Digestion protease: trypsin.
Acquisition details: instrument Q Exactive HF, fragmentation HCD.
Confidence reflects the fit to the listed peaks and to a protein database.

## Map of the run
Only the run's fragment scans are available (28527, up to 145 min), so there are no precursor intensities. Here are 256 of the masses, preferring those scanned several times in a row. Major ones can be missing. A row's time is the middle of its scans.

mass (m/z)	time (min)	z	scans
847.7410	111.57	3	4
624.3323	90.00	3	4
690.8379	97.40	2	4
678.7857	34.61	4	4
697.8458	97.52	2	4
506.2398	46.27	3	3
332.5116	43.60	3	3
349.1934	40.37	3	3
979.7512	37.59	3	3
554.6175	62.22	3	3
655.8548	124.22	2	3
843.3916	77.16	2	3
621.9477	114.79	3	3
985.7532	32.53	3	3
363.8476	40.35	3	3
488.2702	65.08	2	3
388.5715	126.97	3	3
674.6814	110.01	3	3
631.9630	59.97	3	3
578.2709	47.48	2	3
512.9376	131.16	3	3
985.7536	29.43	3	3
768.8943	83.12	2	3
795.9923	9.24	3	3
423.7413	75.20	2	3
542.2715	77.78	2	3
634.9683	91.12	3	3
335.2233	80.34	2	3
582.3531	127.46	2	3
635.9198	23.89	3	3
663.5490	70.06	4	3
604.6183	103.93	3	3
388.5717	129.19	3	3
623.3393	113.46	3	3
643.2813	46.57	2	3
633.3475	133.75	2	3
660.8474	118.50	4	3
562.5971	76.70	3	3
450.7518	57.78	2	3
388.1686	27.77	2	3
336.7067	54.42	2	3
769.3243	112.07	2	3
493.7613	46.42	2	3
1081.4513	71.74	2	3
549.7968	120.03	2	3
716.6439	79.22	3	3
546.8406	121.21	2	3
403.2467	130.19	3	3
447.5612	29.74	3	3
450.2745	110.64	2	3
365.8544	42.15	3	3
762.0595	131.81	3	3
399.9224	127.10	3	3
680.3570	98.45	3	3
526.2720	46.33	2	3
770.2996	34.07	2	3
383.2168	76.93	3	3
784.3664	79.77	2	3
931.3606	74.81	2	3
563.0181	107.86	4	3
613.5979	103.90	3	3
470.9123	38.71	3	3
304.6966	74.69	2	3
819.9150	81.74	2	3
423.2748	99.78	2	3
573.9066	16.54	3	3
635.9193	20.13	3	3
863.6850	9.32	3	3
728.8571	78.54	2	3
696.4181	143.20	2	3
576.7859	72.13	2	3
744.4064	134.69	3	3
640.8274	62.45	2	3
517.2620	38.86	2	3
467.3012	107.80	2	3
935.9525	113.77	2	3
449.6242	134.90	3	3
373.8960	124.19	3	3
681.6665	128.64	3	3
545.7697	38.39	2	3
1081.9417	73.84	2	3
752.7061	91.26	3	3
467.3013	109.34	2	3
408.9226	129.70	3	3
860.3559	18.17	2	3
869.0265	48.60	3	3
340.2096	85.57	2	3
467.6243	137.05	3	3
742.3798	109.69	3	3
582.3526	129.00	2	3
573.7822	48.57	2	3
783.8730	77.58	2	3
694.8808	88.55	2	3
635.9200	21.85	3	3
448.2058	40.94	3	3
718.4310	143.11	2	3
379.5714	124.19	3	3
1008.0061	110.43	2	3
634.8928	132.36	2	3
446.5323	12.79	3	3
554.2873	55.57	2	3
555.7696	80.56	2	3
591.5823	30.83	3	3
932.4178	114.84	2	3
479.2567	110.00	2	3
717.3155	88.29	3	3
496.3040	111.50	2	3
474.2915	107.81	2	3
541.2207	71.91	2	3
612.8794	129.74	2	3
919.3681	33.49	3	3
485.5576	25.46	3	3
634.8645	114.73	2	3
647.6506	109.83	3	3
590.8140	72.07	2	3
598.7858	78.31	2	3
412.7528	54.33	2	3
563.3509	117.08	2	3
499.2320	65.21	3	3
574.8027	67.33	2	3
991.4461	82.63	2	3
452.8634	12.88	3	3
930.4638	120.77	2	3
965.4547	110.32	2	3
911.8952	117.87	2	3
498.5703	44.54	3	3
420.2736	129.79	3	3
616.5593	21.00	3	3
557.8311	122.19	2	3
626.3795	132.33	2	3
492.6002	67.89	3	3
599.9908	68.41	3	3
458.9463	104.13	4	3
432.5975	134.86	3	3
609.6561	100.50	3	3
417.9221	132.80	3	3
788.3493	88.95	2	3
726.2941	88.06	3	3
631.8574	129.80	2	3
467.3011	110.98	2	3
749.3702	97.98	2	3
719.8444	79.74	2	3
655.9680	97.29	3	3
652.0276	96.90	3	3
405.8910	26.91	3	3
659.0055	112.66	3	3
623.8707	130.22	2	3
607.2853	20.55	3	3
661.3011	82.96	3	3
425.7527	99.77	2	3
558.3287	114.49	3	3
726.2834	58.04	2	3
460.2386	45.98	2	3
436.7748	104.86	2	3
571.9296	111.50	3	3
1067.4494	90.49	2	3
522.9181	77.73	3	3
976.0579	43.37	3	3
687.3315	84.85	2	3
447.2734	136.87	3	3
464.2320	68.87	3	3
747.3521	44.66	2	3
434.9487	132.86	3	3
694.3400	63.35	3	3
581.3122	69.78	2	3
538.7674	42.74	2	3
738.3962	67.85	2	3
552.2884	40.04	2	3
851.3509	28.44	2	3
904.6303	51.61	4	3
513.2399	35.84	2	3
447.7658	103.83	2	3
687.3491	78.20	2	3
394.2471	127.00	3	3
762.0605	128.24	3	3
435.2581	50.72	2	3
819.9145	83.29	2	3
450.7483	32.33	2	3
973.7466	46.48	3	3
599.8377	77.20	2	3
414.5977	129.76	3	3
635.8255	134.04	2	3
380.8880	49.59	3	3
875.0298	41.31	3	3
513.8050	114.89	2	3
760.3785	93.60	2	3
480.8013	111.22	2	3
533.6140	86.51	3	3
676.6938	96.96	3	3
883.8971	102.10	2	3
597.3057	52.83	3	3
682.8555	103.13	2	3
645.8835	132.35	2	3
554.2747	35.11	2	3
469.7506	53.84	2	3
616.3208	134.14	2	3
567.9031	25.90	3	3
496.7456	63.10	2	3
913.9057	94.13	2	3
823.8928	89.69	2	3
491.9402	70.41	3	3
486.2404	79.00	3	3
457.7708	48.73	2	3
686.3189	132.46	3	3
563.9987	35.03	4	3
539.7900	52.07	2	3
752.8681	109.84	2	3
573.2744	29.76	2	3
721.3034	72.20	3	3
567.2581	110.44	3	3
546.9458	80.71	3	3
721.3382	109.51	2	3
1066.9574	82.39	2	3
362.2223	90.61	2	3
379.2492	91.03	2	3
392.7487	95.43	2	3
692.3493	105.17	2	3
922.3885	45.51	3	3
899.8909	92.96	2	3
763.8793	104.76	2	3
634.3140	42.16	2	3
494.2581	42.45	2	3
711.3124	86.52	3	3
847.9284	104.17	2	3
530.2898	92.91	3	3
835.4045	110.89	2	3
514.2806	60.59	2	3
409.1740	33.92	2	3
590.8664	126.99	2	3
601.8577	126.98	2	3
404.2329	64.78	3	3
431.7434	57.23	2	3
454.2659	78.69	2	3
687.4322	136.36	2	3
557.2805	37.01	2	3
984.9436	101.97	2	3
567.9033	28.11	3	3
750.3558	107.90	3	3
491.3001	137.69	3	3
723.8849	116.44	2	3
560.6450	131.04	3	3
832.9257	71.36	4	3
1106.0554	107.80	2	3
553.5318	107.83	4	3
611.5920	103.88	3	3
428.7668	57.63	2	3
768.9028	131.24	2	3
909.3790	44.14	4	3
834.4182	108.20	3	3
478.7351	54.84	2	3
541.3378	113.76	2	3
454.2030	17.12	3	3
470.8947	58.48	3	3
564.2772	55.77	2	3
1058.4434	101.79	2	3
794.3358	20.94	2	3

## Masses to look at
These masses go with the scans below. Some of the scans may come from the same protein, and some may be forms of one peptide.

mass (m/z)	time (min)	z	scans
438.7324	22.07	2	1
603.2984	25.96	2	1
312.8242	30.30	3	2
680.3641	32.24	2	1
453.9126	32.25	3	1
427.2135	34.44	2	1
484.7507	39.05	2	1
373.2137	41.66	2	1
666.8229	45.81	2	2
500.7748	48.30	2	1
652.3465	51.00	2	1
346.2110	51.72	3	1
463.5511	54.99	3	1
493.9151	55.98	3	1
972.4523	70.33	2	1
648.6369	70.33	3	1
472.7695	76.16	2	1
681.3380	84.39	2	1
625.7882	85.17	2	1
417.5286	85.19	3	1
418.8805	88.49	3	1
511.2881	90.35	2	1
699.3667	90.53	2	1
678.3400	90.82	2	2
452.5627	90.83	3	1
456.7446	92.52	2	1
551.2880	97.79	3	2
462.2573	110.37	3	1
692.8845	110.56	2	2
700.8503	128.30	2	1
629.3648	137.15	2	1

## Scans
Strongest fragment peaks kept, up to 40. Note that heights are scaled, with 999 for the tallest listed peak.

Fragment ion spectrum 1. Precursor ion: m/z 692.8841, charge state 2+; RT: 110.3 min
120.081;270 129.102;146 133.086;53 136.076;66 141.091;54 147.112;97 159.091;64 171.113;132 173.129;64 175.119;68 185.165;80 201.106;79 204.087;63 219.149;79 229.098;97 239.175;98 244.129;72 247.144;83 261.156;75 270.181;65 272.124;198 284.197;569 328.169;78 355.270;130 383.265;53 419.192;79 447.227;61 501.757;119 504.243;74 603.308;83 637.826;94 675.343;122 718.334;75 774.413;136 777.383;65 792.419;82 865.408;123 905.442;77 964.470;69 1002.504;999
Matched peaks: b2 (171.113), y1 (175.119), internal PM-CO (201.106), internal PM (229.098), internal GLV (270.181), b3 (284.197), internal VPM (328.169), a4 (355.270), b4 (383.265), y4 (447.227), y9(2+) (501.757), y6 (675.343), y7 (774.413), y8 (905.442), y9 (1002.504)
Candidate sequences:
1. LGLVPMVVEQSGR (0.99)

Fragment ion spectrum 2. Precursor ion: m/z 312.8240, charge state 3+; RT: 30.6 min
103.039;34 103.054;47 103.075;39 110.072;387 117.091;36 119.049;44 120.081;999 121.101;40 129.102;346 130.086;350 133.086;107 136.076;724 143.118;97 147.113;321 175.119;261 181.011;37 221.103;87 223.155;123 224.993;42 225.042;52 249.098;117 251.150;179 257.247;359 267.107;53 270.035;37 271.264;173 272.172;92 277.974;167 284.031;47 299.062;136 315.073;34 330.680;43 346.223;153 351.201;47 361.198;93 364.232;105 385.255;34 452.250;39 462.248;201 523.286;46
Matched peaks: immonium H (110.072), immonium F (120.081), y1-H2O (129.102), y1-NH3 (130.086), y1 (147.113), y6(2+) (330.680), y3 (351.201), y4 (452.250), y5 (523.286)
Candidate sequences:
1. FEHATGFK (0.99)

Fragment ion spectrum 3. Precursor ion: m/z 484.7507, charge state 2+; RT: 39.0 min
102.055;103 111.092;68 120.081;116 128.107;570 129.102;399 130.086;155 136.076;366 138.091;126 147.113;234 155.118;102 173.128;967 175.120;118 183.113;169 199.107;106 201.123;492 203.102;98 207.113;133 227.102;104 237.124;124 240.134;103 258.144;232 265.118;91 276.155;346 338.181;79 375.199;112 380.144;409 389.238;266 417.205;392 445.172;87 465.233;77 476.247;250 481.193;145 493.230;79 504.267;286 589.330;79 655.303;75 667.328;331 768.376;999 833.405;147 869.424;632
Matched peaks: immonium E (102.055), y1-H2O (129.102), y1-NH3 (130.086), immonium Y (136.076), y1 (147.113), a2 (173.128), b2-H2O (183.113), b2 (201.123), internal TT (203.102), internal TY-CO (237.124), y2-H2O (258.144), internal TY (265.118), y2 (276.155), internal TYD (380.144), y3 (389.238), b4 (465.233), internal TTYD (481.193), internal TYDI (493.230), y4 (504.267), y5 (667.328), y6 (768.376), y7 (869.424)
Candidate sequences:
1. VTTYDIEK (0.99)

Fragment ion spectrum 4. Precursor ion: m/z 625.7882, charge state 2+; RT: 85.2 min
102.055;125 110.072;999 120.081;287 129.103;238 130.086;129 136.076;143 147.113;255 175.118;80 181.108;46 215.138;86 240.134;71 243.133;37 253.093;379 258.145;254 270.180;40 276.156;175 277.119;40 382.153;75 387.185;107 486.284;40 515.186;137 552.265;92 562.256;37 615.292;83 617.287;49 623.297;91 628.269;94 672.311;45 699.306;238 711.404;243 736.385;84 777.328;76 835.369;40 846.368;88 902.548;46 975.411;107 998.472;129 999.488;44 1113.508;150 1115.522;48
Matched peaks: immonium E (102.055), immonium H (110.072), immonium F (120.081), y1-H2O (129.103), y1-NH3 (130.086), y1 (147.113), b2 (253.093), y2-H2O (258.145), y2 (276.156), internal FE (277.119), b3-H2O (382.153), y3-H2O (387.185), b4 (515.186), y4 (552.265), y5 (623.297), b5 (628.269), b6 (699.306), y6 (736.385), b7 (846.368), b8 (975.411), y8 (998.472), y9 (1113.508)
Candidate sequences:
1. HDFDLAFEEK (0.99)

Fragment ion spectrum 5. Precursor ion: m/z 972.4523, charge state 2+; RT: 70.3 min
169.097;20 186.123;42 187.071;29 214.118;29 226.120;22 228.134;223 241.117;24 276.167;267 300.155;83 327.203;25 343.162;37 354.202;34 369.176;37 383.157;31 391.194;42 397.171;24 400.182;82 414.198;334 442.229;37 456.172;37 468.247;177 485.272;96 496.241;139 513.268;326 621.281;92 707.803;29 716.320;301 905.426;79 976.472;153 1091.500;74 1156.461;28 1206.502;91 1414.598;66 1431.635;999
Matched peaks: internal NV-CO (186.123), b2 (187.071), internal NV (214.118), internal PQ (226.120), internal LN (228.134), y2 (276.167), b3 (300.155), internal LNV (327.203), internal DLN (343.162), y3 (391.194), b4-NH3 (397.171), b4 (414.198), internal DLNV (442.229), internal PQDD (456.172), a5 (485.272), b5-NH3 (496.241), b5 (513.268), y5 (621.281), y13-NH3(2+) (707.803), y13(2+) (716.320), y8 (905.426), y9 (976.472), y10 (1091.500), y13-NH3 (1414.598), y13 (1431.635)
Candidate sequences:
1. ADLNVPQDDAGNITEDTR (0.99)

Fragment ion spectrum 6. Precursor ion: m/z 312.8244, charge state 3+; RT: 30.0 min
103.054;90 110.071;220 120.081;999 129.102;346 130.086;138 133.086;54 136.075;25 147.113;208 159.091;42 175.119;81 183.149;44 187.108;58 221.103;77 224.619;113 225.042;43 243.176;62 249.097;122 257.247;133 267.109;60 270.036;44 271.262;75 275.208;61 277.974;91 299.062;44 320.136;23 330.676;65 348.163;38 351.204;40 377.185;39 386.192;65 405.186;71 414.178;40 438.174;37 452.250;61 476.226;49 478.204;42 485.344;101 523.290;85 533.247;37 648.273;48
The same precursor as scan 2. Recurring here: scan 2's y1, y3, y4, y5 and y6(2+).
Matched peaks: immonium H (110.071), immonium F (120.081), y1-H2O (129.102), y1-NH3 (130.086), y1 (147.113), internal EH-H2O (249.097), internal EH (267.109), y6(2+) (330.676), y3 (351.204), internal ATGF (377.185), y7-H2O(2+) (386.192), b3 (414.178), y4 (452.250), y5 (523.290)
Candidate sequences:
1. FEHATGFK (0.99)

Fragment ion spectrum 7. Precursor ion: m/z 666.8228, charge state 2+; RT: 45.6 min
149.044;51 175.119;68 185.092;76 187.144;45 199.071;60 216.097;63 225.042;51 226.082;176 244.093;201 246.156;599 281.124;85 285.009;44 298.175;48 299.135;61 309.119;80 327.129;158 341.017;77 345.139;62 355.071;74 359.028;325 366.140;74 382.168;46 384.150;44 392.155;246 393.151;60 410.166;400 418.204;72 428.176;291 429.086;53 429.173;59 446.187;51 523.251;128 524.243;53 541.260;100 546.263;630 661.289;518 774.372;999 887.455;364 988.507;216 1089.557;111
Matched peaks: y1 (175.119), a2 (216.097), b2-H2O (226.082), b2 (244.093), y2 (246.156), b3-H2O (327.129), b3 (345.139), y4 (418.204), b4-H2O (428.176), b4 (446.187), b5-H2O (541.260), y6 (546.263), y7 (661.289), y8 (774.372), y9 (887.455), y10 (988.507), y11 (1089.557)
Candidate sequences:
1. ENTTIIDGAGDAR (0.99)

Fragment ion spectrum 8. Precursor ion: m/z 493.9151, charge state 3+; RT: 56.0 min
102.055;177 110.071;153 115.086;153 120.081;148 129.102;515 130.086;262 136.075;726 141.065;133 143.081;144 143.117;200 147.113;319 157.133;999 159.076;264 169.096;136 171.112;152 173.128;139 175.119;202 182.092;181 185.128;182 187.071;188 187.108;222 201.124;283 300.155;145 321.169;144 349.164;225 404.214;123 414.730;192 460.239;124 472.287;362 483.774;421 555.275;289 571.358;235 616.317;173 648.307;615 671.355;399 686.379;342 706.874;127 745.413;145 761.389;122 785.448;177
Matched peaks: immonium E (102.055), y1-H2O (129.102), y1-NH3 (130.086), immonium Y (136.075), y1 (147.113), a2 (157.133), b2 (185.128), internal LGE (300.155), y4 (404.214), y10(2+) (555.275), y12(2+) (648.307)
Candidate sequences:
1. ALGEYGDKLEAGEK (0.90)

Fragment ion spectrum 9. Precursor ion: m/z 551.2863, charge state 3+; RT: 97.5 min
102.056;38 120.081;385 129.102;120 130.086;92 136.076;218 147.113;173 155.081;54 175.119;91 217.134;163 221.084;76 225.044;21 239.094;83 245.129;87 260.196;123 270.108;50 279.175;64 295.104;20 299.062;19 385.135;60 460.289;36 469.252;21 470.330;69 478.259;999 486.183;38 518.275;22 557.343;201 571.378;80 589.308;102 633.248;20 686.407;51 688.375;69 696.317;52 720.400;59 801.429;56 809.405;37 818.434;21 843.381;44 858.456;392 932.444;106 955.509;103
Matched peaks: immonium E (102.056), immonium F (120.081), immonium Y (136.076), y1 (175.119), y5(2+) (279.175), y4 (460.289), b4 (518.275), y5 (557.343), b5 (589.308), b6 (688.375), y6 (720.400), b8 (932.444)
Candidate sequences:
1. RFDVAVEDYPTLAR (0.99)

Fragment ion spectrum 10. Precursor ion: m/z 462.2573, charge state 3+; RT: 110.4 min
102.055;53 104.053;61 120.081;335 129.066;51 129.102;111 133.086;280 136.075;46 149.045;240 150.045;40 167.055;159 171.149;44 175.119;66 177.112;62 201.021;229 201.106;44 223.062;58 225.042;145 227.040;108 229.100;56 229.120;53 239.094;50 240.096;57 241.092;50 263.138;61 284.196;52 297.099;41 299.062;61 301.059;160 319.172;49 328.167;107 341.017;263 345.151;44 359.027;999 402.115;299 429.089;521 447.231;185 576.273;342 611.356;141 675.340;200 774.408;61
Same neutral mass as scan 1, at another charge and at about the same time. The peaks in common include that scan's b3, y1, y4, y6 and y7.
Matched peaks: immonium E (102.055), immonium M (104.053), y1 (175.119), b3 (284.196), y3 (319.172), y4 (447.231), y5 (576.273), b6 (611.356), y6 (675.340), y7 (774.408)
Candidate sequences:
1. LGLVPMVVEQSGR (0.99)

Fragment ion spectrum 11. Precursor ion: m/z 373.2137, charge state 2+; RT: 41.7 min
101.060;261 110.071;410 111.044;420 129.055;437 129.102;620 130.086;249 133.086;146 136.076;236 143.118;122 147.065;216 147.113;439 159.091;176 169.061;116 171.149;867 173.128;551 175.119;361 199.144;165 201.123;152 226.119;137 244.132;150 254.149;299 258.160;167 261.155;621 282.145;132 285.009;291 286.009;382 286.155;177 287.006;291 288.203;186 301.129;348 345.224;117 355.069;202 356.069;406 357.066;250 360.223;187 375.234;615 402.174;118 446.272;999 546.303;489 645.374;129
Matched peaks: b2-H2O (169.061), y1 (175.119), b3-H2O (282.145), y2 (288.203), y3 (375.234), y4 (446.272)
Candidate sequences:
1. EGIASLR (0.70)

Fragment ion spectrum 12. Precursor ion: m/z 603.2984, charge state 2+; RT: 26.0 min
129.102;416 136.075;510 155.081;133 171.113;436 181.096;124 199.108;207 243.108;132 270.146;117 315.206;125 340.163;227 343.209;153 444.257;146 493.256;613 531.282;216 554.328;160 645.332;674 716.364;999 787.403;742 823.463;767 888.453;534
Matched peaks: immonium Y (136.075), internal GP (155.081), internal PT-CO (171.113), internal PT-H2O (181.096), internal PT (199.108), internal PTA (270.146), y3 (343.209), y4 (444.257), y10(2+) (493.256), y5 (531.282), y6 (645.332), y7 (716.364), y8 (787.403), y9 (888.453)
Candidate sequences:
1. YGPTAANSTPAR (0.99)

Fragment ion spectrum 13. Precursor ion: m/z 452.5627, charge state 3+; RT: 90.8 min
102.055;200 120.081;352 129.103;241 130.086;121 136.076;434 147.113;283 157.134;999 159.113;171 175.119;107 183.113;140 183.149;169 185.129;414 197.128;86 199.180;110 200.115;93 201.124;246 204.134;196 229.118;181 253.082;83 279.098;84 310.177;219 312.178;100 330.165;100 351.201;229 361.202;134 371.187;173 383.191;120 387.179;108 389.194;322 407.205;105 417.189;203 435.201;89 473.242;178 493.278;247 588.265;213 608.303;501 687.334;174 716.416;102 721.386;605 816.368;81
Matched peaks: immonium E (102.055), y1-H2O (129.103), y1-NH3 (130.086), immonium Y (136.076), y1 (147.113), a2 (201.124), b2 (229.118), y2 (310.177), b3 (330.165), y3 (473.242), y4 (588.265), y5 (687.334), y6 (816.368)
Candidate sequences:
1. IDTPIEVDYYK (0.99)

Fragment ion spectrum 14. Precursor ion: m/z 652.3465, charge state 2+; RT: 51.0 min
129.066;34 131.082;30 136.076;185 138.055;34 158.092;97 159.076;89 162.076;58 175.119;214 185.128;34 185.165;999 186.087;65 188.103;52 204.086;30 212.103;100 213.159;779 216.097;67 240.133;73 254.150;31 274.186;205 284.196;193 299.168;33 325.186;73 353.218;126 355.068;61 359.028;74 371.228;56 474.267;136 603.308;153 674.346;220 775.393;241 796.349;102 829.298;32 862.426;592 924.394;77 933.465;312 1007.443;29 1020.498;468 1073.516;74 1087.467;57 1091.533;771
Matched peaks: internal AS-CO (131.082), y1-NH3 (158.092), internal AS (159.076), y1 (175.119), internal LA (185.128), a2 (185.165), b2 (213.159), y2 (274.186), b3 (284.196), b4-H2O (353.218), b4 (371.228), y4 (474.267), y5 (603.308), y6 (674.346), y7 (775.393), y8 (862.426), y9 (933.465), y10 (1020.498), y11-H2O (1073.516), y11 (1091.533)
Candidate sequences:
1. VLASASTAEAEVR (0.99)

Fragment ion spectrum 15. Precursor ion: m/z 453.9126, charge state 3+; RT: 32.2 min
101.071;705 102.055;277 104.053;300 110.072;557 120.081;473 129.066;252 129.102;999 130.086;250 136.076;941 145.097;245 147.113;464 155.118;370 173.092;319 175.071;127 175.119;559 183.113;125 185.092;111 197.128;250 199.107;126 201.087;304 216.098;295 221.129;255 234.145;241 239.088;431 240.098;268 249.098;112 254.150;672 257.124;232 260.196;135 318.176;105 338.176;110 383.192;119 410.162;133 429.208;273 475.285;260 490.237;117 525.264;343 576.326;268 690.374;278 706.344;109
Matched peaks: immonium Q (101.071), y1-H2O (129.102), y1-NH3 (130.086), a2 (145.097), y1 (147.113), b2 (173.092), y2 (260.196), b4 (429.208), y4 (475.285), b5-NH3 (525.264), y6 (690.374)
Candidate sequences:
1. ATQQLQNTSQLK (0.99)

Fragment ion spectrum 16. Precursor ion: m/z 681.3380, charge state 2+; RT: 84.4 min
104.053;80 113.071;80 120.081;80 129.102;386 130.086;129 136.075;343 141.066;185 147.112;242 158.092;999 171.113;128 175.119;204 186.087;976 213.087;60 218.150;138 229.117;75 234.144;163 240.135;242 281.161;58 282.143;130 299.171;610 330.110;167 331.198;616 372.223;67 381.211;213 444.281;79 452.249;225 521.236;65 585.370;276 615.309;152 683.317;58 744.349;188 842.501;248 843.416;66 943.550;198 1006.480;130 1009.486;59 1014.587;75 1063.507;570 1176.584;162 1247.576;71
Matched peaks: y1-H2O (129.102), y1-NH3 (130.086), immonium Y (136.075), y1 (147.112), a3 (158.092), internal IG (171.113), b3 (186.087), y2 (218.150), internal VE (229.117), b4-H2O (281.161), b4 (299.171), y3 (381.211), y4 (452.249), y5 (615.309), y6 (744.349), y7 (843.416), y8 (1006.480), y9 (1063.507), y10 (1176.584)
Candidate sequences:
1. GGAIGYVEYAYAK (0.99)

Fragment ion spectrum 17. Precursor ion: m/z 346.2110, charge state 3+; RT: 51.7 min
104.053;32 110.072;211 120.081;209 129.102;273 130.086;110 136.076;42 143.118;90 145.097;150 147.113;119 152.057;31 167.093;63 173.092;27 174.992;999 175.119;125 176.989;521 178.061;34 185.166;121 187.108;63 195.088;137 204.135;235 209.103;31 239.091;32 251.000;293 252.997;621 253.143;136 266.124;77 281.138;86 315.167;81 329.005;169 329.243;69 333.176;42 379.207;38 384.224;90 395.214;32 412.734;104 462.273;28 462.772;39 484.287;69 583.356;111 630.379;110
Matched peaks: immonium H (110.072), y1-H2O (129.102), y1-NH3 (130.086), y1 (147.113), y3(2+) (167.093), a2 (185.166), y2-NH3 (187.108), y2 (204.135), internal GHA (266.124), y3-H2O (315.167), y3 (333.176), internal GHAL (379.207), y7(2+) (384.224), y8(2+) (412.734), y9(2+) (462.273), y6 (630.379)
Candidate sequences:
1. LVGHALIEGK (0.99)

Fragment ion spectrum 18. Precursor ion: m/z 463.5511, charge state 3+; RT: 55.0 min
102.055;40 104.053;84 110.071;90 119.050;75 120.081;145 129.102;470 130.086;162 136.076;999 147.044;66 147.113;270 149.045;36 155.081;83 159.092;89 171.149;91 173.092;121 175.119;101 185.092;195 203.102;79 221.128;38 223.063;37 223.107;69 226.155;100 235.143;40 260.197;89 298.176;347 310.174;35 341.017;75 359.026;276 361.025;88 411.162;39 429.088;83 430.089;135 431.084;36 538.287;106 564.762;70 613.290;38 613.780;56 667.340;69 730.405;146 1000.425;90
Matched peaks: immonium E (102.055), immonium M (104.053), y1-H2O (129.102), y1-NH3 (130.086), immonium Y (136.076), y1 (147.113), y2 (260.197), y4 (538.287), y9(2+) (564.762), y10(2+) (613.290), y8 (1000.425)
Candidate sequences:
1. YPKDESMDYIK (0.99)

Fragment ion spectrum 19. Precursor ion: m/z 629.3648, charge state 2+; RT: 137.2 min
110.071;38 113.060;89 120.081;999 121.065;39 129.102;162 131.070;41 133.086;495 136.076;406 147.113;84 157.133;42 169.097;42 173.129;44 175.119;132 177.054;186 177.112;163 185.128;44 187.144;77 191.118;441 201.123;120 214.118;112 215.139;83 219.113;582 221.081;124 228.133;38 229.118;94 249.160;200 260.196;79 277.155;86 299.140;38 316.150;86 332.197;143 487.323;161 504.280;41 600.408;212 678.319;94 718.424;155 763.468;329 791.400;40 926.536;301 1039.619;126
Matched peaks: immonium F (120.081), y1-H2O (129.102), immonium Y (136.076), y1 (147.113), internal AL-CO (157.133), internal AL (185.128), a2 (191.118), b2 (219.113), internal IGG (228.133), internal LY-CO (249.160), y2 (260.196), internal LY (277.155), b3 (332.197), y5 (487.323), y6 (600.408), y7 (763.468), y8 (926.536), y9 (1039.619)
Candidate sequences:
1. FALYYIGGIIK (0.99)

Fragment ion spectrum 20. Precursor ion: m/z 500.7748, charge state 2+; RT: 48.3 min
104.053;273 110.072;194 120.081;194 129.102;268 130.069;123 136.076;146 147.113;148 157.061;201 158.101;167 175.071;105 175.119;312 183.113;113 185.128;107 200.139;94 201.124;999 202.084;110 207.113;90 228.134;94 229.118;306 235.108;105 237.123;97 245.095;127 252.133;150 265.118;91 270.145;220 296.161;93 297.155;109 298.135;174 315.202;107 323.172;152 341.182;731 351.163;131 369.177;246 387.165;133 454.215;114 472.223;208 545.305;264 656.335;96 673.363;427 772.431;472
Matched peaks: y1 (175.119), a2 (201.124), b2 (229.118), y4 (545.305), y5-NH3 (656.335), y5 (673.363), y6 (772.431)
Candidate sequences:
1. DIVQEQIR (0.98)

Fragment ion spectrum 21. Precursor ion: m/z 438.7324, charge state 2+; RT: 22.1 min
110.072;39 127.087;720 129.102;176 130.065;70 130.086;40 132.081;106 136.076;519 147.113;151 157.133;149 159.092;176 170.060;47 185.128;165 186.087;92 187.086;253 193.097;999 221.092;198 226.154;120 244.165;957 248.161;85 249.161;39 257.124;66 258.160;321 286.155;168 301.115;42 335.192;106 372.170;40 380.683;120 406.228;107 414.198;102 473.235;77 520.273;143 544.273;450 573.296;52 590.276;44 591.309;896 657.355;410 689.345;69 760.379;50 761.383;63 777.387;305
Matched peaks: y1-H2O (129.102), y1-NH3 (130.086), y1 (147.113), immonium W (159.092), y2 (248.161), internal ANA (257.124), a2 (258.160), b2 (286.155), y3 (335.192), y7-NH3(2+) (380.683), y4 (406.228), y5 (520.273), y6-H2O (573.296), y6 (591.309), y7 (777.387)
Candidate sequences:
1. VWANASTK (0.99)

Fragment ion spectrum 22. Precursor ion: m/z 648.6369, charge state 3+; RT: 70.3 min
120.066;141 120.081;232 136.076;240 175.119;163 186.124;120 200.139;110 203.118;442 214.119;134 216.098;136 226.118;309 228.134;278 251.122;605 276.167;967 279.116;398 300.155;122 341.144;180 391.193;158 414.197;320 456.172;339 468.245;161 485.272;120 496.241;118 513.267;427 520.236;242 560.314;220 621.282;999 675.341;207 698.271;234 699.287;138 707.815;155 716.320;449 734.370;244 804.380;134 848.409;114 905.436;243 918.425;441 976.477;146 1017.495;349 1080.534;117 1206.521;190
Same neutral mass as scan 5, at another charge and at about the same time. Shared peaks include that scan's b4, b5, y2, y3, y5, y8, y9 and y13(2+).
Matched peaks: y1 (175.119), internal NV-CO (186.124), internal LN-CO (200.139), internal NV (214.119), internal PQ (226.118), internal LN (228.134), y2 (276.167), b3 (300.155), internal PQD (341.144), y3 (391.193), b4 (414.197), internal PQDD (456.172), a5 (485.272), b5-NH3 (496.241), b5 (513.267), y4 (520.236), y5 (621.282), y13(2+) (716.320), y6 (734.370), y7 (848.409), y8 (905.436), y9 (976.477), y11 (1206.521)
Candidate sequences:
1. ADLNVPQDDAGNITEDTR (0.99)

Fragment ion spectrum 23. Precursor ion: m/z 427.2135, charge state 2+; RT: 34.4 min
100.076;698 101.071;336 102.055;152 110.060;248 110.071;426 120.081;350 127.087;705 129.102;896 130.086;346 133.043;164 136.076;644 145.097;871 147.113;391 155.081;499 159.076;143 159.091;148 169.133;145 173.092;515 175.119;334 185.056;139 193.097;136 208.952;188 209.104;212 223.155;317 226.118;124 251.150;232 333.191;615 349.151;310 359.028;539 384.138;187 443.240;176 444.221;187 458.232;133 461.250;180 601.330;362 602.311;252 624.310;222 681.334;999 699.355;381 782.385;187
Matched peaks: immonium Q (101.071), y1-H2O (129.102), y1-NH3 (130.086), immonium Y (136.076), a2 (145.097), y1 (147.113), b2-H2O (155.081), internal TG (159.076), immonium W (159.091), b2 (173.092), y2 (333.191), internal GYQ (349.151), y3-H2O (443.240), y3-NH3 (444.221), y3 (461.250), y4 (624.310), y5 (681.334), y6 (782.385)
Candidate sequences:
1. ATGYQWK (0.99)

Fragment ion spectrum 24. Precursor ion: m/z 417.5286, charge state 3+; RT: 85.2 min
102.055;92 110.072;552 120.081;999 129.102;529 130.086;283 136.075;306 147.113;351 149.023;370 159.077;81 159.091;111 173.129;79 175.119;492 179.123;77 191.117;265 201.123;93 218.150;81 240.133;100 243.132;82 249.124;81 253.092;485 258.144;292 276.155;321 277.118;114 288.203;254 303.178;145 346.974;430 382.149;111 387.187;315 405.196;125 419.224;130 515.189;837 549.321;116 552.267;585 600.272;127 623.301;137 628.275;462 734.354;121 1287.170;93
Same neutral mass as scan 4, at another charge and at about the same time. Recurring here: that scan's b2, b4, b5, y1, y2, y4 and y5.
Matched peaks: immonium E (102.055), immonium H (110.072), immonium F (120.081), y1-H2O (129.102), y1-NH3 (130.086), y1 (147.113), internal FE-CO (249.124), b2 (253.092), y2-H2O (258.144), y2 (276.155), internal FE (277.118), b3-H2O (382.149), y3-H2O (387.187), y3 (405.196), b4 (515.189), y4 (552.267), a5 (600.272), y5 (623.301), b5 (628.275)
Candidate sequences:
1. HDFDLAFEEK (0.99)

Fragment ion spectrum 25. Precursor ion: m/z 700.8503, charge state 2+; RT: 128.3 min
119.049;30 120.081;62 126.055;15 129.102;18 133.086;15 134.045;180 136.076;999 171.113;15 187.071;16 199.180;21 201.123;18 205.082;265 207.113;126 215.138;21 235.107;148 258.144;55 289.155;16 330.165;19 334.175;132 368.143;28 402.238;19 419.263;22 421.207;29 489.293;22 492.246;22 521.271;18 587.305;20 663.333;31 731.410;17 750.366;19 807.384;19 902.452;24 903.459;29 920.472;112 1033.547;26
Matched peaks: y1 (134.045), immonium Y (136.076), b2 (171.113), y2-H2O (187.071), internal LS (201.123), y2 (205.082), internal YA-CO (207.113), internal IT (215.138), internal YA (235.107), internal LSG (258.144), internal ITD (330.165), b3 (334.175), y3 (368.143), internal SGLY (421.207), b6 (663.333), b9-H2O (902.452), b9 (920.472), b10 (1033.547)
Candidate sequences:
1. IGYITDLSGLYAD (0.99)

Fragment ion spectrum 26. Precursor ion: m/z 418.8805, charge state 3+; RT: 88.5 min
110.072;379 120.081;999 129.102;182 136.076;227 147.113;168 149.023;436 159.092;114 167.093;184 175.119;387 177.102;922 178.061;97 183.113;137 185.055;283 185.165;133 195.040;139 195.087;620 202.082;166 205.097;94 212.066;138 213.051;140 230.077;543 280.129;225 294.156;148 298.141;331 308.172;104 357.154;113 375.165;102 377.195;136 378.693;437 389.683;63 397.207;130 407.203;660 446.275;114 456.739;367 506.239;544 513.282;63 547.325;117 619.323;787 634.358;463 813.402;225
Matched peaks: immonium H (110.072), internal GH-CO (167.093), y1 (175.119), internal GH (195.087), a2 (202.082), b2-H2O (212.066), b2-NH3 (213.051), b2 (230.077), internal VGH (294.156), internal GHI (308.172), y6(2+) (378.693), y7(2+) (407.203), y8(2+) (456.739), y4 (506.239), y9(2+) (513.282), y5 (619.323), y7 (813.402)
Candidate sequences:
1. DNIVGHIE[+14.0157]GMR (0.30)

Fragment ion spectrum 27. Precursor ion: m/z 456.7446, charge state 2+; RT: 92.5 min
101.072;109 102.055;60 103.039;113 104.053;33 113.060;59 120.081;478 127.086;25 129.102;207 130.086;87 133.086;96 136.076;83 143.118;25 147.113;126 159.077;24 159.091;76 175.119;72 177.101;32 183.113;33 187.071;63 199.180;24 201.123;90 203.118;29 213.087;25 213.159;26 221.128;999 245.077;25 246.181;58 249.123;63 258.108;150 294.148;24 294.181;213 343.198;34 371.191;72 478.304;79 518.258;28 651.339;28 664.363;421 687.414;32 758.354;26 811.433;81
Matched peaks: immonium E (102.055), immonium F (120.081), y1-H2O (129.102), y1-NH3 (130.086), y1 (147.113), internal GE-CO (159.077), internal GE (187.071), a2 (221.128), b2 (249.123), internal GEA (258.108), y2 (294.181), internal GEAL (371.191), y4 (478.304), y6 (664.363), y7 (811.433)
Candidate sequences:
1. TFGEALFK (0.99)

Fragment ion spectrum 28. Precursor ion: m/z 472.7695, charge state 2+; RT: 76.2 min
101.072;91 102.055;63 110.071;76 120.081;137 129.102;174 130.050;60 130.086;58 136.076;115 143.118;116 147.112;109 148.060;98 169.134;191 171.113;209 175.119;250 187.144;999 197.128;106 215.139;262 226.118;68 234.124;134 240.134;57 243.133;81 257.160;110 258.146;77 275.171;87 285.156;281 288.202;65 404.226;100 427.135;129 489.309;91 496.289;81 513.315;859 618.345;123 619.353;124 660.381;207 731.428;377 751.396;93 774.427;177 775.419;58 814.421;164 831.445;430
Matched peaks: immonium Q (101.072), immonium F (120.081), a2 (143.118), b2 (171.113), y1 (175.119), internal PQ (226.118), y4(2+) (257.160), b3 (285.156), y2 (288.202), y4-NH3 (496.289), y4 (513.315), y5 (660.381), y6 (774.427), y7-NH3 (814.421), y7 (831.445)
Candidate sequences:
1. LGNFPQIR (0.99)

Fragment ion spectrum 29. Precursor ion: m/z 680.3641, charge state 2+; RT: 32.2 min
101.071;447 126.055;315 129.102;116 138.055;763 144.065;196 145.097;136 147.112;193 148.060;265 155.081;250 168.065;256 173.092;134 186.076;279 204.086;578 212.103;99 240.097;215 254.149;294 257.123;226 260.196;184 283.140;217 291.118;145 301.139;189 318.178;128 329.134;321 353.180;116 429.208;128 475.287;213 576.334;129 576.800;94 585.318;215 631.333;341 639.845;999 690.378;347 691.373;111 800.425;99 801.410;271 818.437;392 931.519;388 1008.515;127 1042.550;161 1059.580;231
The same neutral mass as scan 15, at another charge and at about the same time. Shared peaks include scan 15's b2, b4, y1, y2, y4 and y6.
Matched peaks: immonium Q (101.071), y1-H2O (129.102), a2 (145.097), y1 (147.112), b2-H2O (155.081), b2 (173.092), y2 (260.196), b3-H2O (283.140), b4 (429.208), y4 (475.287), y5 (576.334), y10-H2O(2+) (585.318), y6 (690.378), y7-H2O (800.425), y7-NH3 (801.410), y7 (818.437), y8 (931.519), y9-NH3 (1042.550), y9 (1059.580)
Candidate sequences:
1. ATQQLQNTSQLK (0.99)

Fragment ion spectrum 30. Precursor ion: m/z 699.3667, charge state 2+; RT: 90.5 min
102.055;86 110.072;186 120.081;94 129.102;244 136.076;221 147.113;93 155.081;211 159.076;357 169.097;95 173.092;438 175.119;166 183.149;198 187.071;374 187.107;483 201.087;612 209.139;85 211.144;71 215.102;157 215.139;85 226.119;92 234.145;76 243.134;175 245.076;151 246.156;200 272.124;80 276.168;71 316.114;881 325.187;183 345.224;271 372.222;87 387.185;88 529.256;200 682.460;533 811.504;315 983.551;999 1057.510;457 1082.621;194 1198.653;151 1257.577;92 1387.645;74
Matched peaks: immonium E (102.055), a2 (173.092), y1 (175.119), internal PL-CO (183.149), internal DV-CO (187.107), b2 (201.087), internal PL (211.144), internal DV (215.102), internal ED (245.076), y2 (246.156), internal DVG (272.124), b3 (316.114), y6 (682.460), y7 (811.504), y9 (983.551), y10 (1082.621)
Candidate sequences:
1. AEDVGDEPLLIAR (0.99)

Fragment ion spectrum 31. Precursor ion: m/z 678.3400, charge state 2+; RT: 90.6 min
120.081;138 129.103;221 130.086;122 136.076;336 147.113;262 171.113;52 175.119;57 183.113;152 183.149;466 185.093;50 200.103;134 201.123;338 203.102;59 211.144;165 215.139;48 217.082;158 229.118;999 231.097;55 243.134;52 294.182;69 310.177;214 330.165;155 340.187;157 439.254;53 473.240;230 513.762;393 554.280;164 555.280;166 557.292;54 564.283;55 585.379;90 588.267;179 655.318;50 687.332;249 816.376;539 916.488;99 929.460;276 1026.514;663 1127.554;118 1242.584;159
The same neutral mass as scan 13, at another charge and at about the same time. Shared peaks include scan 13's b2, b3, y1, y2, y3, y4, y5 and y6.
Matched peaks: y1-H2O (129.103), y1-NH3 (130.086), immonium Y (136.076), y1 (147.113), internal PI-CO (183.149), a2 (201.123), internal PI (211.144), internal IE-CO (215.139), internal DT (217.082), b2 (229.118), internal IE (243.134), y2 (310.177), b3 (330.165), internal PIE (340.187), internal PIEV (439.254), y3 (473.240), y8(2+) (513.762), internal PIEVD (554.280), y9-H2O(2+) (555.280), y9(2+) (564.283), y4 (588.267), y5 (687.332), y6 (816.376), y7 (929.460), y8 (1026.514), y9 (1127.554), y10 (1242.584)
Candidate sequences:
1. IDTPIEVDYYK (0.99)

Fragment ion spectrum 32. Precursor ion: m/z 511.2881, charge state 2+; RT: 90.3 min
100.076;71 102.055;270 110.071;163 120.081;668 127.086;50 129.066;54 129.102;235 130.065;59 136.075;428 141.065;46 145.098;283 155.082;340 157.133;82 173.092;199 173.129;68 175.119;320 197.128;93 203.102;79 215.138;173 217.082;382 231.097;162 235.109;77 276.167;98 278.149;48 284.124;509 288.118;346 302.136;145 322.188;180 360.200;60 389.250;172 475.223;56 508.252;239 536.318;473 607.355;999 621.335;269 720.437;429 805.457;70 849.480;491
Matched peaks: immonium E (102.055), immonium F (120.081), a2 (145.098), b2-H2O (155.082), b2 (173.092), y1 (175.119), internal LT-H2O (197.128), internal TE-CO (203.102), internal LT (215.138), internal TE (231.097), y2 (276.167), b3-H2O (284.124), b3 (302.136), y3 (389.250), y4 (536.318), y5 (607.355), y6 (720.437), y7 (849.480)
Candidate sequences:
1. ATEIAFLTR (0.99)

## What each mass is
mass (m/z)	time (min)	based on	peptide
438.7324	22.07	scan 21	VWANASTK
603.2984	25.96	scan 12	YGPTAANSTPAR
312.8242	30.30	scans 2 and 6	FEHATGFK
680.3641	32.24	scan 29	ATQQLQNTSQLK
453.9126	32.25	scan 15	ATQQLQNTSQLK
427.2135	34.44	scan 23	ATGYQWK
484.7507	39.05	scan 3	VTTYDIEK
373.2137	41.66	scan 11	EGIASLR (uncertain)
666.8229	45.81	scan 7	ENTTIIDGAGDAR
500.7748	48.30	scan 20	DIVQEQIR
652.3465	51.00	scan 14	VLASASTAEAEVR
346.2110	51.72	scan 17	LVGHALIEGK
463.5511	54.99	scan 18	YPKDESMDYIK
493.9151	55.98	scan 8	ALGEYGDKLEAGEK
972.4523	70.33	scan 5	ADLNVPQDDAGNITEDTR
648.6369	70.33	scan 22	ADLNVPQDDAGNITEDTR
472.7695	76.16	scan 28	LGNFPQIR
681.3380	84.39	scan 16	GGAIGYVEYAYAK
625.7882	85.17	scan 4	HDFDLAFEEK
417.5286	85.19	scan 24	HDFDLAFEEK
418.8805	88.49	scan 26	DNIVGHIE[+14.0157]GMR (only a guess)
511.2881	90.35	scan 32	ATEIAFLTR
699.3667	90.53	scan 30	AEDVGDEPLLIAR
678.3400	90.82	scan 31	IDTPIEVDYYK
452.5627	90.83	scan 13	IDTPIEVDYYK
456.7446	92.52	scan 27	TFGEALFK
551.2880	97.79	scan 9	RFDVAVEDYPTLAR
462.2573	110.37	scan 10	LGLVPMVVEQSGR
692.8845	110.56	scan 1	LGLVPMVVEQSGR
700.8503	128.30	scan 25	IGYITDLSGLYAD
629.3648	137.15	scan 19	FALYYIGGIIK